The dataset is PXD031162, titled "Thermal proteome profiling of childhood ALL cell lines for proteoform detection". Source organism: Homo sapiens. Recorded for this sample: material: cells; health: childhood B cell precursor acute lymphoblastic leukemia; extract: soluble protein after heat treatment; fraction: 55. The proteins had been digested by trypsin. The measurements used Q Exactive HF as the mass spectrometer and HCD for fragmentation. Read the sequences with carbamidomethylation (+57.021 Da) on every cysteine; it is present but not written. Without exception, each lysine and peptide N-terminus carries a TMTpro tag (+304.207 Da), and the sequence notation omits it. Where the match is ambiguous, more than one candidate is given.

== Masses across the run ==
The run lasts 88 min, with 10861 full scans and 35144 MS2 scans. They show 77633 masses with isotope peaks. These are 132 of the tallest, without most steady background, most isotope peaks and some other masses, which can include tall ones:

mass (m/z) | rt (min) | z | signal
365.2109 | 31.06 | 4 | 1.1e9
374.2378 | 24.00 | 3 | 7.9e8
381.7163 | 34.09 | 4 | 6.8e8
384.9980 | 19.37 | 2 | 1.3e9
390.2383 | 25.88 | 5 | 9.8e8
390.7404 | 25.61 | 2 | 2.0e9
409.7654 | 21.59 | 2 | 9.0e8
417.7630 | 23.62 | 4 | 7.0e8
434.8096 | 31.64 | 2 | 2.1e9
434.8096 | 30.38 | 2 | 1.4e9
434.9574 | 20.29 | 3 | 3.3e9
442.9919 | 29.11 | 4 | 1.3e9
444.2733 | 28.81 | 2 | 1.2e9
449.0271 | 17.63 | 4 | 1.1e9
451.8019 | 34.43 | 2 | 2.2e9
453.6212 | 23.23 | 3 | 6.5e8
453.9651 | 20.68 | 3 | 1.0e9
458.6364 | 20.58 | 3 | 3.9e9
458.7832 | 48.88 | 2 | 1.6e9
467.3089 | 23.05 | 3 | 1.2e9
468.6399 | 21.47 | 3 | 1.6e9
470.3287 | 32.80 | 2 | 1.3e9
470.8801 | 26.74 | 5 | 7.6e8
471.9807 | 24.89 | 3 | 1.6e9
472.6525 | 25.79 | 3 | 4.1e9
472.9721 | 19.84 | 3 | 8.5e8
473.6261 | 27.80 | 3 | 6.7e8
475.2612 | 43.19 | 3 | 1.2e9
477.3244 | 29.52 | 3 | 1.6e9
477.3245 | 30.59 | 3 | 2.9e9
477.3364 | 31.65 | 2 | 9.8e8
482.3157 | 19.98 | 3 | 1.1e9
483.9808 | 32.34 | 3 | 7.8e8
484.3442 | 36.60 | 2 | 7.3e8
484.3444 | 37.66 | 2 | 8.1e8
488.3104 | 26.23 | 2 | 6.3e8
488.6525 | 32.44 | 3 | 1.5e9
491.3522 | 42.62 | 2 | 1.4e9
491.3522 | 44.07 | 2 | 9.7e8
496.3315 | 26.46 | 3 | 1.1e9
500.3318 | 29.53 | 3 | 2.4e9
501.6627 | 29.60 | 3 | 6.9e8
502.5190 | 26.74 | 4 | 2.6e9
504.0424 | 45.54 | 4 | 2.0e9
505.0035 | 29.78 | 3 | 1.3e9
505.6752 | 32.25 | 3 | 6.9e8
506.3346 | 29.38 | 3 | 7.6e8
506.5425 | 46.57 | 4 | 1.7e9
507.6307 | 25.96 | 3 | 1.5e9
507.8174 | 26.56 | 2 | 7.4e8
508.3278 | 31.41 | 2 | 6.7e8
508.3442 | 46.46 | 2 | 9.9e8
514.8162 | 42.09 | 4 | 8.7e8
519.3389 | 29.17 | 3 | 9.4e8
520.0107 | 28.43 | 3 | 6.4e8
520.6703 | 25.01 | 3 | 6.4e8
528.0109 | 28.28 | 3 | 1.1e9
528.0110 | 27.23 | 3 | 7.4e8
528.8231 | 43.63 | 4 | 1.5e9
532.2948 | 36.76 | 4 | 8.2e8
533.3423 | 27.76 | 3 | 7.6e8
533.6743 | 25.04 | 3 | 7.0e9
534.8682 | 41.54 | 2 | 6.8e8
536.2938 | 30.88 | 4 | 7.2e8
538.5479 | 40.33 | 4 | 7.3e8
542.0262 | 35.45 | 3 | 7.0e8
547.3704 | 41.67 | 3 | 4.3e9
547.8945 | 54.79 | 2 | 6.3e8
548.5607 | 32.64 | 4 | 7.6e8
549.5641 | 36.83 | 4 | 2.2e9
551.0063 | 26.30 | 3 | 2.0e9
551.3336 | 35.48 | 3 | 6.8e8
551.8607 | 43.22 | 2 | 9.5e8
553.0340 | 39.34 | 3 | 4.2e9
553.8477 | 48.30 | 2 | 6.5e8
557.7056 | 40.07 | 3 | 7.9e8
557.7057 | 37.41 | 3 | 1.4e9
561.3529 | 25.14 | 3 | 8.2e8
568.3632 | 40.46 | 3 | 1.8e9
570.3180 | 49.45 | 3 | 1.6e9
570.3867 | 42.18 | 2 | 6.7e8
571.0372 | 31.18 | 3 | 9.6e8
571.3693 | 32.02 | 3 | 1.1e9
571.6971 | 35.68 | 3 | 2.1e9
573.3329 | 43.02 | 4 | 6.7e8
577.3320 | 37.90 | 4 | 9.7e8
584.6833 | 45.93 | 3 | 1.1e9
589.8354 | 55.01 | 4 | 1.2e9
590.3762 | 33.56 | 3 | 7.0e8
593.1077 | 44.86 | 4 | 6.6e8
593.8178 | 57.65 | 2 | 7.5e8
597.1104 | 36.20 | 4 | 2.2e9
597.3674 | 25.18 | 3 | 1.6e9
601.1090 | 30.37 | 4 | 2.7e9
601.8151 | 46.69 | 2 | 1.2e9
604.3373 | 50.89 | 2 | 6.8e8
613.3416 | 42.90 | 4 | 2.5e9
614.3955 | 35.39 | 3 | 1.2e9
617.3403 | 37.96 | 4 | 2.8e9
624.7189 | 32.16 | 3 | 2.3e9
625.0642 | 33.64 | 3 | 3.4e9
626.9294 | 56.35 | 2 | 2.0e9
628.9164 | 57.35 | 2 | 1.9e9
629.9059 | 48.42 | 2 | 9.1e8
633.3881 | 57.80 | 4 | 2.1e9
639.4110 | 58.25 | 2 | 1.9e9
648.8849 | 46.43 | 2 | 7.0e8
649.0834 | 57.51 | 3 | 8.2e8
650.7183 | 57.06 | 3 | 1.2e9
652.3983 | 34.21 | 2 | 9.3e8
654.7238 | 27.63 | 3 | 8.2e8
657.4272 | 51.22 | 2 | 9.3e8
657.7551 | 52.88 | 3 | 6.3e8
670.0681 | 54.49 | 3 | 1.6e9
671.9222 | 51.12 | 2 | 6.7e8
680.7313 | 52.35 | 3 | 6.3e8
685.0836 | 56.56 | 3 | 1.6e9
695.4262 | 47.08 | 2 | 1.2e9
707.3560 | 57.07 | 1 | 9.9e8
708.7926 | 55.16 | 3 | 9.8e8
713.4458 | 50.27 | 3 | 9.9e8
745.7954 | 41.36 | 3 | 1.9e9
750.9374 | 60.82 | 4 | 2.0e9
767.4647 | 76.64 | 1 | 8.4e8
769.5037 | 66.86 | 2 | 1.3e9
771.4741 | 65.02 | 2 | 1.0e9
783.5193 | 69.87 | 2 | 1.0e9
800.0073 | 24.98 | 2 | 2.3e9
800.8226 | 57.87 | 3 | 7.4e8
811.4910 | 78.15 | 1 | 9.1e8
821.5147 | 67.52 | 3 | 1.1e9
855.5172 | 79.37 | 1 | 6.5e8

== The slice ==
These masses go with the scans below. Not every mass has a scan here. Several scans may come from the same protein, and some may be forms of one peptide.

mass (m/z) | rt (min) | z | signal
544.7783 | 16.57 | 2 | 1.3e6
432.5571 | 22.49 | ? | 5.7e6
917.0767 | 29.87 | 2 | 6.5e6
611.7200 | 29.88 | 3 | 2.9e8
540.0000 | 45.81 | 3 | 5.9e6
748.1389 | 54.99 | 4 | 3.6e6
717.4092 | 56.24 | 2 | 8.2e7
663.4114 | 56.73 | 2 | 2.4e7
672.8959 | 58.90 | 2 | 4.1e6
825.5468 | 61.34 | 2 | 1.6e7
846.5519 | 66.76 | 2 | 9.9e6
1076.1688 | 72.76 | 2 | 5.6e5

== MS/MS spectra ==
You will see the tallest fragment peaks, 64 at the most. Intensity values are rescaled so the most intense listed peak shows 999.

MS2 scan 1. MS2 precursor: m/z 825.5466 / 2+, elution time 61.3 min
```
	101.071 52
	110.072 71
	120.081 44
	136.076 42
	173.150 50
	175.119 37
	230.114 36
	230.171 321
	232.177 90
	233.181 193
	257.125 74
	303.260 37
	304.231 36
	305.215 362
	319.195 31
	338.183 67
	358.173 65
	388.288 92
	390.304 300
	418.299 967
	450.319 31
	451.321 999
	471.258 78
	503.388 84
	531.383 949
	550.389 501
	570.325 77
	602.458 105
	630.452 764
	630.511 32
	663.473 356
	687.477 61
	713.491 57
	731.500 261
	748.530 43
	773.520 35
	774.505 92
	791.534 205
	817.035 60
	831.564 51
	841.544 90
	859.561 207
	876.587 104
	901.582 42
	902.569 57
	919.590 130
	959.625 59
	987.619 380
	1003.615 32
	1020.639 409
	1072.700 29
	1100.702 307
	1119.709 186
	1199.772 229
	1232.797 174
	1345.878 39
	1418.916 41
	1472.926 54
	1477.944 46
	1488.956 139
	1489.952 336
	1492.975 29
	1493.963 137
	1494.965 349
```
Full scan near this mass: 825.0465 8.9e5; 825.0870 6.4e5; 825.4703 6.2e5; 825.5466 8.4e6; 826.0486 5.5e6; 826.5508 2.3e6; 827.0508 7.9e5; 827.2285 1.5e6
Match: LLVTQQLVK (prob. 0.99)
Peak annotations:
  451.321 y1 +K
  550.389 y2 +V
  663.473 y3 +L
  791.534 y4 +Q
  919.590 y5 +Q
  1020.639 y6 +T
  1119.709 y7 +V
  1232.797 y8 +L
  418.299 b1 +L
  531.383 b2 +L
  630.452 b3 +V
  731.500 b4 +T
  859.561 b5 +Q
  987.619 b6 +Q
  1100.702 b7 +L
  1199.772 b8 +V
  773.520 y4-H2O
  774.505 y4-NH3
  902.569 y5-NH3
  1003.615 y6-NH3
  713.491 b4-H2O
  841.544 b5-H2O
  390.304 a1
  503.388 a2
  602.458 a3
  831.564 a5
  959.625 a6
  1072.700 a7
  817.035 p-NH3++
  230.114 int(TQ)
  257.125 int(QQ)
  358.173 int(TQQ)
  471.258 int(TQQL)
  101.071 imm(Q)
  305.215 cleaved tag

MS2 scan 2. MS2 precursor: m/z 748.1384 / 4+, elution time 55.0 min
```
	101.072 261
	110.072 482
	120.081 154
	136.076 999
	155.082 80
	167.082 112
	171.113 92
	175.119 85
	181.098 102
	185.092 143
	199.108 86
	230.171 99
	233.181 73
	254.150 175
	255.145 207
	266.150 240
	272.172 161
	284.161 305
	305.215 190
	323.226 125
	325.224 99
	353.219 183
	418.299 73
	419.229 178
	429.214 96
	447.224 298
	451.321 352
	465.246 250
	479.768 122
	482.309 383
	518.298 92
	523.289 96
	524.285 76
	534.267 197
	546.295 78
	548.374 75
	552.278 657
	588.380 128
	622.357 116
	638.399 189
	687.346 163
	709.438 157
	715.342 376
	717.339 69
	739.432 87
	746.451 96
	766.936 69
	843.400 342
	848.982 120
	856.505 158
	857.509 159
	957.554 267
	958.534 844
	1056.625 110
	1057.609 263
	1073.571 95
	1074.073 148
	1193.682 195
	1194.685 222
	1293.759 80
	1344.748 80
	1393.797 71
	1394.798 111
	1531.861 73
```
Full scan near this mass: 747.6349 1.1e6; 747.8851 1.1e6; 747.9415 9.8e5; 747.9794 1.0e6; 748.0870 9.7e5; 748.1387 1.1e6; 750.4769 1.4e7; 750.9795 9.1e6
Match: CSYQPTMEGVHTVHVTFAGVPIPR isolated at M+2 (prob. 0.99)
Peak annotations:
  175.119 y1 +R
  272.172 y2 +P
  482.309 y4 +PI
  638.399 y6 +GV
  709.438 y7 +A
  856.505 y8 +F
  957.554 y9 +T
  1056.625 y10 +V
  1193.682 y11 +H
  1393.797 y13 +TV
  465.246 b1 +C
  552.278 b2 +S
  715.342 b3 +Y
  843.400 b4 +Q
  255.145 y2-NH3
  534.267 b2-H2O
  524.285 a2
  687.346 a3
  171.113 int(PT-CO)
  181.098 int(PT-H2O)
  199.108 int(PT)
  254.150 int(GVP)
  419.229 int(VTFA)
  101.072 imm(Q)
  110.072 imm(H)
  120.081 imm(F)
  136.076 imm(Y)
  305.215 cleaved tag
  857.509 y8 iso1
  1194.685 y11 iso1
  1394.798 y13 iso1

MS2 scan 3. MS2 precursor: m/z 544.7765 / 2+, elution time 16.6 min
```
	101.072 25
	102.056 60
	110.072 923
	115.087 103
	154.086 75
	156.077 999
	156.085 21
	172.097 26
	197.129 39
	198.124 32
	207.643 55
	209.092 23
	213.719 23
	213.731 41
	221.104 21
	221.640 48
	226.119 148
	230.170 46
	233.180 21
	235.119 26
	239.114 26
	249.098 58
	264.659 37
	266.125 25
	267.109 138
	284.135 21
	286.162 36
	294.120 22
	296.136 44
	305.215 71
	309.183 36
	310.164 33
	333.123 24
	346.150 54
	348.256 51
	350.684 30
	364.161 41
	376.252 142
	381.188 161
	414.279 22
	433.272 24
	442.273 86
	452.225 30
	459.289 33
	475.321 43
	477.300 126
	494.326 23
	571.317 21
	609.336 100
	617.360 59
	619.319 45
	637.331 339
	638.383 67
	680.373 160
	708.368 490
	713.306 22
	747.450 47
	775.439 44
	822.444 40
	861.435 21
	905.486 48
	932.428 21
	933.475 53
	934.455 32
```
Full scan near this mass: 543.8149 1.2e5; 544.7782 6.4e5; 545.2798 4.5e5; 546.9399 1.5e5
Match: ATCAPQH (prob. 0.99)
Peak annotations:
  156.077 y1 +H
  284.135 y2 +Q
  381.188 y3 +P
  452.225 y4 +A
  713.306 y6 +TC
  376.252 b1 +A
  477.300 b2 +T
  637.331 b3 +C
  708.368 b4 +A
  933.475 b6 +PQ
  266.125 y2-H2O
  267.109 y2-NH3
  364.161 y3-NH3
  459.289 b2-H2O
  619.319 b3-H2O
  348.256 a1
  609.336 a3
  680.373 a4
  905.486 a6
  198.124 int(PQ-CO)
  226.119 int(PQ)
  333.123 int(TCA)
  101.072 imm(Q)
  110.072 imm(H)
  305.215 cleaved tag

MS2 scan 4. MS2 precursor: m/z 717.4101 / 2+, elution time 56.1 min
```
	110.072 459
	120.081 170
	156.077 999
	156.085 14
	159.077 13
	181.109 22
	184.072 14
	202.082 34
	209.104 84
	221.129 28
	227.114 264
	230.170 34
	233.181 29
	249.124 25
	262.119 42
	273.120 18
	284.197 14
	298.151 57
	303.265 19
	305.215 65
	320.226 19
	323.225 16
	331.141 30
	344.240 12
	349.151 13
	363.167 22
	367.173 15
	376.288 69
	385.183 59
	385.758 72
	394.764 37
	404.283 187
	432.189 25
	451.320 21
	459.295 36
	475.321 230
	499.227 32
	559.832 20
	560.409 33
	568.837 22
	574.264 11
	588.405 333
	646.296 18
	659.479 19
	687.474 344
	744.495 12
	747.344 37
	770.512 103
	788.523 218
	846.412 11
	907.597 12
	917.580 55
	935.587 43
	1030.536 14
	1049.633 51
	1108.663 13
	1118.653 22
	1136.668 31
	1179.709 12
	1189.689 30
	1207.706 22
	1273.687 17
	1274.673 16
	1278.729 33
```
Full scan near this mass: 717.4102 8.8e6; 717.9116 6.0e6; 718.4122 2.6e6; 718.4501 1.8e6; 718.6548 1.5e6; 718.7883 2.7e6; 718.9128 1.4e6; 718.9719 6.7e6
Match: VALVTFNSAAH (prob. 0.99)
Peak annotations:
  156.077 y1 +H
  227.114 y2 +A
  298.151 y3 +A
  385.183 y4 +S
  499.227 y5 +N
  646.296 y6 +F
  747.344 y7 +T
  846.412 y8 +V
  1030.536 y10 +AL
  404.283 b1 +V
  475.321 b2 +A
  588.405 b3 +L
  687.474 b4 +V
  788.523 b5 +T
  935.587 b6 +F
  1049.633 b7 +N
  1136.668 b8 +S
  1207.706 b9 +A
  1278.729 b10 +A
  209.104 y2-H2O
  367.173 y4-H2O
  770.512 b5-H2O
  917.580 b6-H2O
  1118.653 b8-H2O
  1189.689 b9-H2O
  376.288 a1
  560.409 a3
  659.479 a4
  907.597 a6
  1108.663 a8
  1179.709 a9
  159.077 int(SA)
  184.072 int(NS-H2O)
  202.082 int(NS)
  221.129 int(TF-CO)
  249.124 int(TF)
  262.119 int(FN)
  273.120 int(NSA)
  284.197 int(ALV)
  331.141 int(FNS-H2O)
  349.151 int(FNS)
  363.167 int(TFN)
  110.072 imm(H)
  120.081 imm(F)
  305.215 cleaved tag

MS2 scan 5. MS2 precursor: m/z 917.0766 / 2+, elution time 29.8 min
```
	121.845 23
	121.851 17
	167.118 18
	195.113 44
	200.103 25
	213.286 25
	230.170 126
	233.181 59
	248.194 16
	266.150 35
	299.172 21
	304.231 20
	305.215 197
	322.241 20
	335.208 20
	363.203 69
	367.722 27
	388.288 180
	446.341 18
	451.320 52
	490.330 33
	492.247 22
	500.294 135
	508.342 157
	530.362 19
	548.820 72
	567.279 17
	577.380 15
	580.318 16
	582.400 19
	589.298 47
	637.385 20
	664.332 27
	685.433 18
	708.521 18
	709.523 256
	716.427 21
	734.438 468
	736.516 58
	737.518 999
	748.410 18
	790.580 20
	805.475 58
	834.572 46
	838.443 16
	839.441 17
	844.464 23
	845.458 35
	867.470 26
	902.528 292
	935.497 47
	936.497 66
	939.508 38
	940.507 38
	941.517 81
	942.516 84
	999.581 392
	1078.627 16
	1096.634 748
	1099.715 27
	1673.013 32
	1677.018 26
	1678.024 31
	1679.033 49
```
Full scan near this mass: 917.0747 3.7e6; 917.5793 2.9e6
Match: KPPPAPEGK (prob. 0.99)
Peak annotations:
  451.320 y1 +K
  508.342 y2 +G
  637.385 y3 +E
  734.438 y4 +P
  367.722 y4++
  805.475 y5 +A
  902.528 y6 +P
  999.581 y7 +P
  500.294 y7++
  1096.634 y8 +P
  548.820 y8++
  737.518 b1 +K
  834.572 b2 +P
  1099.715 b5 +PPA
  490.330 y2-H2O
  716.427 y4-H2O
  1078.627 y8-H2O
  709.523 a1
  167.118 int(PP-CO)
  195.113 int(PP)
  266.150 int(PPA)
  363.203 int(PPPA)
  492.247 int(PPAPE)
  589.298 int(PPPAPE)
  305.215 cleaved tag

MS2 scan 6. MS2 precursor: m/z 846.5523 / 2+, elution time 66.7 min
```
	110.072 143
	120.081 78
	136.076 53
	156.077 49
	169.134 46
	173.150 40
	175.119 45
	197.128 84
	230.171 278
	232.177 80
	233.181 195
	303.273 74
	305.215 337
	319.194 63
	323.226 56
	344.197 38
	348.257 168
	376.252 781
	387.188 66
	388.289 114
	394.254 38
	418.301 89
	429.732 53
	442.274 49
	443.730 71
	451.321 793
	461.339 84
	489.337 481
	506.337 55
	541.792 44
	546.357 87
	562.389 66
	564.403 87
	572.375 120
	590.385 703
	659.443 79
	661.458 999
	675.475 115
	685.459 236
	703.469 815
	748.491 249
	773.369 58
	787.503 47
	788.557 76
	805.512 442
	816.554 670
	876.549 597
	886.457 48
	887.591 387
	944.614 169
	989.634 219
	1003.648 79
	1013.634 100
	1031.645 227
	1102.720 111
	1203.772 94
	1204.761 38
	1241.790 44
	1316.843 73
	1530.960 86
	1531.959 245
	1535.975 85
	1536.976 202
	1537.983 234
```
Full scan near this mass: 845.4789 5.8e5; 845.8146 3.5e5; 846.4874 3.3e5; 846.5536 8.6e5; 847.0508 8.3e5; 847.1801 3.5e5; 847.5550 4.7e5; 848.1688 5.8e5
Match: ALTLIAGSPLK (prob. 0.99)
Peak annotations:
  451.321 y1 +K
  564.403 y2 +L
  661.458 y3 +P
  748.491 y4 +S
  805.512 y5 +G
  876.549 y6 +A
  989.634 y7 +I
  1102.720 y8 +L
  1203.772 y9 +T
  1316.843 y10 +L
  376.252 b1 +A
  489.337 b2 +L
  590.385 b3 +T
  703.469 b4 +L
  816.554 b5 +I
  887.591 b6 +A
  944.614 b7 +G
  1031.645 b8 +S
  1241.790 b10 +PL
  787.503 y5-H2O
  394.254 y5-H2O++
  572.375 b3-H2O
  685.459 b4-H2O
  1013.634 b8-H2O
  348.257 a1
  461.339 a2
  562.389 a3
  675.475 a4
  788.557 a5
  1003.648 a8
  305.215 cleaved tag

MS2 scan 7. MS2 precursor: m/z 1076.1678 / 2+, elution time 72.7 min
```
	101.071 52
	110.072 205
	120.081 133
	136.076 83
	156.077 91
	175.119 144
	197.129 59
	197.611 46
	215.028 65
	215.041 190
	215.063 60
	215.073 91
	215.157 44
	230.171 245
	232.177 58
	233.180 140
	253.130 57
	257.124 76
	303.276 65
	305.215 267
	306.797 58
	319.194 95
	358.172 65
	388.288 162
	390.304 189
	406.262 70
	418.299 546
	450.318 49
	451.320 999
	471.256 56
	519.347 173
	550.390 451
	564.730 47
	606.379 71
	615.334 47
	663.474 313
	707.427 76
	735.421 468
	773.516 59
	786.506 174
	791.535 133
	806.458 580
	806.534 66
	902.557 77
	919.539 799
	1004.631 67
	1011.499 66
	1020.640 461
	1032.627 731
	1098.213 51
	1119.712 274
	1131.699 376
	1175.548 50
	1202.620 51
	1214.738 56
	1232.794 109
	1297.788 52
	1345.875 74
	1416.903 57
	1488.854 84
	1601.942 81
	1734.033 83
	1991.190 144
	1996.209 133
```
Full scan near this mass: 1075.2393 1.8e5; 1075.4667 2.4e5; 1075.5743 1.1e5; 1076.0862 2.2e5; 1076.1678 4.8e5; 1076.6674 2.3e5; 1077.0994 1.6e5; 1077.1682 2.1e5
Relative to scan 1, the neutral mass is about 501.24 Da heavier. Shared peaks include scan 1's b1, y1, y2, y3, y4, y6, y7 and y8. Shifted by that mass: that scan's b2 to 1032.627 (b7 here), b3 to 1131.699 (b8 here), b6 to 1488.854 (b11 here), b7 to 1601.942 (b12 here).
Match: ITSEALLVTQQLVK (prob. 0.99)
Peak annotations:
  451.320 y1 +K
  550.390 y2 +V
  663.474 y3 +L
  791.535 y4 +Q
  1020.640 y6 +TQ
  1119.712 y7 +V
  1232.794 y8 +L
  1345.875 y9 +L
  1416.903 y10 +A
  1734.033 y13 +TSE
  418.299 b1 +I
  519.347 b2 +T
  606.379 b3 +S
  735.421 b4 +E
  806.458 b5 +A
  919.539 b6 +L
  1032.627 b7 +L
  1131.699 b8 +V
  1488.854 b11 +TQQ
  1601.942 b12 +L
  773.516 y4-H2O
  902.557 y5-NH3
  1214.738 b9-H2O
  390.304 a1
  707.427 a4
  1004.631 a7
  257.124 int(QQ)
  358.172 int(TQQ)
  471.256 int(TQQL)
  101.071 imm(Q)
  305.215 cleaved tag

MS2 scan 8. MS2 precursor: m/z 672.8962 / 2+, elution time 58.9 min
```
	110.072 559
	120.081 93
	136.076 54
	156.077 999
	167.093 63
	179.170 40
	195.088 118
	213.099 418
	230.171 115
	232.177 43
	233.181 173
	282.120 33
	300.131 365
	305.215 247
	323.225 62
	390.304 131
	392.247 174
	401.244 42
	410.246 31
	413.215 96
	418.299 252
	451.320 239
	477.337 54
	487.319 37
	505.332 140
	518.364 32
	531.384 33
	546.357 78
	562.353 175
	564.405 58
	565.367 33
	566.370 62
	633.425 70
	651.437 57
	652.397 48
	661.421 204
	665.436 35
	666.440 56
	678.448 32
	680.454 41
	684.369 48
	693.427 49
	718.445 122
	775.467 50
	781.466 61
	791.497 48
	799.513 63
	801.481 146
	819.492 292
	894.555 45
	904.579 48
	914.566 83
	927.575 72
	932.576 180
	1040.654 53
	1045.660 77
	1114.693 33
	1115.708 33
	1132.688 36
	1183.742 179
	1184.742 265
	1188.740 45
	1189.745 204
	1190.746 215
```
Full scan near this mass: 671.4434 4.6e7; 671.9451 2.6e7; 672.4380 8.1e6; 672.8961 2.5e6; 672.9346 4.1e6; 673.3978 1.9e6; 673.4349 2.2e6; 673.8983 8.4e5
Match: SIGVGTLLSGH (prob. 0.99)
Peak annotations:
  156.077 y1 +H
  213.099 y2 +G
  300.131 y3 +S
  413.215 y4 +L
  684.369 y7 +GTL
  392.247 b1 +S
  505.332 b2 +I
  562.353 b3 +G
  661.421 b4 +V
  718.445 b5 +G
  819.492 b6 +T
  932.576 b7 +L
  1045.660 b8 +L
  1132.688 b9 +S
  195.088 y2-H2O
  282.120 y3-H2O
  487.319 b2-H2O
  801.481 b6-H2O
  914.566 b7-H2O
  477.337 a2
  633.425 a4
  791.497 a6
  904.579 a7
  110.072 imm(H)
  305.215 cleaved tag

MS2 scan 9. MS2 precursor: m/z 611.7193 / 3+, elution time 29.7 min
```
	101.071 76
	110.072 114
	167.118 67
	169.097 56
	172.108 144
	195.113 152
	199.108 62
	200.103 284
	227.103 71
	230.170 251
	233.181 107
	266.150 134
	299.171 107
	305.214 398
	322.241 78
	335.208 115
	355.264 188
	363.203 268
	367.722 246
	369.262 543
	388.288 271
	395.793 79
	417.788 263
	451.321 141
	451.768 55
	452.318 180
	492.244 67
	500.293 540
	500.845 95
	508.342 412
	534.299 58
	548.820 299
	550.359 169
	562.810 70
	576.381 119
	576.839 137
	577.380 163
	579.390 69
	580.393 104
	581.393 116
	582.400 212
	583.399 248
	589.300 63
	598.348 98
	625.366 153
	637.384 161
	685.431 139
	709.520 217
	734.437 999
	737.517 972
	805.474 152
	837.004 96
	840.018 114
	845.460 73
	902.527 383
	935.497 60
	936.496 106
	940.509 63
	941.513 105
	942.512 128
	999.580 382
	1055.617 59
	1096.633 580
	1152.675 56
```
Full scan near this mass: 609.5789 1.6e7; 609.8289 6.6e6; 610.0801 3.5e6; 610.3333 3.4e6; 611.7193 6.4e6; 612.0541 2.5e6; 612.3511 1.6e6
Same neutral mass as scan 5, at another charge and at about the same time. Recurring here: scan 5's y4, y4++, y5, y6, y7, y7++, y8 and y8++.
Match: KPPPAPEGK (prob. 0.99)
Peak annotations:
  451.321 y1 +K
  508.342 y2 +G
  637.384 y3 +E
  734.437 y4 +P
  367.722 y4++
  805.474 y5 +A
  902.527 y6 +P
  451.768 y6++
  999.580 y7 +P
  500.293 y7++
  1096.633 y8 +P
  548.820 y8++
  737.517 b1 +K
  369.262 b1++
  417.788 b2++ +P
  550.359 b5++ +PPA
  709.520 a1
  167.118 int(PP-CO)
  169.097 int(PA)
  195.113 int(PP)
  199.108 int(PE-CO)
  227.103 int(PE)
  266.150 int(PPA)
  363.203 int(PPPA)
  492.244 int(PPAPE)
  589.300 int(PPPAPE)
  305.214 cleaved tag

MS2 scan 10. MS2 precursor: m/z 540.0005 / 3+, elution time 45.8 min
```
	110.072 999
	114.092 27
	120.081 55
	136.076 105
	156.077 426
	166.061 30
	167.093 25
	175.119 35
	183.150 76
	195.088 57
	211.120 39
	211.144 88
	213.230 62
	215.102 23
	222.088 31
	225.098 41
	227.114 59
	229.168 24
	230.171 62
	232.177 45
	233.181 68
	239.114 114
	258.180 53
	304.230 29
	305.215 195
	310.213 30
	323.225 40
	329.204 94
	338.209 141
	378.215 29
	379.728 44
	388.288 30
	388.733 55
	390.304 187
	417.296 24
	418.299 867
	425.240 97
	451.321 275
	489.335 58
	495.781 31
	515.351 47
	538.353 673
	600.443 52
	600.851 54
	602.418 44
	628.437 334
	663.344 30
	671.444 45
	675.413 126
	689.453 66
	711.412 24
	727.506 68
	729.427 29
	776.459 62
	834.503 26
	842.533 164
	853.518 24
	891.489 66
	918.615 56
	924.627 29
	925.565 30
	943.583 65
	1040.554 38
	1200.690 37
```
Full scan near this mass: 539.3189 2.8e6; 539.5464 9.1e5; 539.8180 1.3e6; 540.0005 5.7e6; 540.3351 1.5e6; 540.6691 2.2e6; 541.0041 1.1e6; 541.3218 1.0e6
Match: LPLVDTHSK (prob. 0.99)
Peak annotations:
  451.321 y1 +K
  538.353 y2 +S
  675.413 y3 +H
  338.209 y3++
  776.459 y4 +T
  388.733 y4++
  891.489 y5 +D
  495.781 y6++ +V
  1200.690 y8 +PL
  600.851 y8++
  418.299 b1 +L
  515.351 b2 +P
  628.437 b3 +L
  727.506 b4 +V
  842.533 b5 +D
  943.583 b6 +T
  329.204 y3-H2O++
  379.728 y4-H2O++
  925.565 b6-H2O
  390.304 a1
  600.443 a3
  183.150 int(PL-CO)
  211.120 int(TH-CO)
  211.144 int(PL)
  215.102 int(VD)
  225.098 int(HS)
  239.114 int(TH)
  310.213 int(PLV)
  425.240 int(PLVD)
  663.344 int(PLVDTH)
  110.072 imm(H)
  305.215 cleaved tag

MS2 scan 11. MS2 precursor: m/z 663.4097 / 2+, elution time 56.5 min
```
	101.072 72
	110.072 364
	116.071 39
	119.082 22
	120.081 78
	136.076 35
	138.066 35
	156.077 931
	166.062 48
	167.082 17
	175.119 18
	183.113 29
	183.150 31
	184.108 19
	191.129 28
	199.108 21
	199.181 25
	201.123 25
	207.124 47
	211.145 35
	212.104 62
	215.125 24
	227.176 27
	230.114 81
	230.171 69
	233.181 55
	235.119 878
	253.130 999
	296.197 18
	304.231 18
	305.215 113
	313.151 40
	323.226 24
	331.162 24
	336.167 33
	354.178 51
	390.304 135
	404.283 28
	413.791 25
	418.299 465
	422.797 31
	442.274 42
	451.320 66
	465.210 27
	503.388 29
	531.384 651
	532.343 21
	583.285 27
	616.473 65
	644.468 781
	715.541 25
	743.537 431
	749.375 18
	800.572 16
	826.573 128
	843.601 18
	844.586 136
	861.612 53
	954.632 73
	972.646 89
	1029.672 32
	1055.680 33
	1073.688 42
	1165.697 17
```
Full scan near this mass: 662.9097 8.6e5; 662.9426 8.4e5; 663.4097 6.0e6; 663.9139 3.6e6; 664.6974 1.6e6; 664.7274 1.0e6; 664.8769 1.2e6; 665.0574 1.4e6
Match: ILIVTQTPH (prob. 0.99)
Peak annotations:
  156.077 y1 +H
  253.130 y2 +P
  354.178 y3 +T
  583.285 y5 +TQ
  418.299 b1 +I
  531.384 b2 +L
  644.468 b3 +I
  743.537 b4 +V
  844.586 b5 +T
  972.646 b6 +Q
  1073.688 b7 +T
  138.066 y1-H2O
  235.119 y2-H2O
  336.167 y3-H2O
  465.210 y4-NH3
  826.573 b5-H2O
  954.632 b6-H2O
  1055.680 b7-H2O
  390.304 a1
  503.388 a2
  616.473 a3
  715.541 a4
  183.113 int(VT-H2O)
  199.108 int(TP)
  199.181 int(LI-CO)
  201.123 int(VT)
  212.104 int(TQ-H2O)
  227.176 int(LI)
  230.114 int(TQ)
  313.151 int(TQT-H2O)
  331.162 int(TQT)
  101.072 imm(Q)
  110.072 imm(H)
  305.215 cleaved tag

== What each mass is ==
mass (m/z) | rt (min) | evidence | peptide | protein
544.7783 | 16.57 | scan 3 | ATCAPQH | FLNA
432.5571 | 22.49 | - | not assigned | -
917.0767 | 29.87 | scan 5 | KPPPAPEGK | LARP1
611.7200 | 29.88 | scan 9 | KPPPAPEGK | LARP1
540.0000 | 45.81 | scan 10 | LPLVDTHSK | VIM
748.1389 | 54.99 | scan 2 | CSYQPTMEGVHTVHVTFAGVPIPR isolated at M+2 | FLNA
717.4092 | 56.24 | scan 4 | VALVTFNSAAH | CAND1
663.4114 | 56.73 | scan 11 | ILIVTQTPH | LARP1
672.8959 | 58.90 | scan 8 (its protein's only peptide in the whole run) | SIGVGTLLSGH | KANK1 (rests on one peptide)
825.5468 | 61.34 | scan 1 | LLVTQQLVK | CAND1
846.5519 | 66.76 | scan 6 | ALTLIAGSPLK | CAND1
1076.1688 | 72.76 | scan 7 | ITSEALLVTQQLVK | CAND1

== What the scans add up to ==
- Scans 1, 4, 6 and 7: 4 peptides of Cullin-associated NEDD8-dissociated protein 1 (CAND1, Q86VP6). These scans cover residues 535-548, 631-641 and 1025-1035 of its 1230 residues.
- Scans 2 and 3: 2 peptides of Filamin-A (FLNA, P21333). These scans cover residues 444-467 and 2541-2547 of its 2647 residues.
- Scans 5, 9 and 11: 2 peptides of La-related protein 1 (LARP1, Q6PKG0). These scans cover residues 28-36 and 643-651 of its 1096 residues.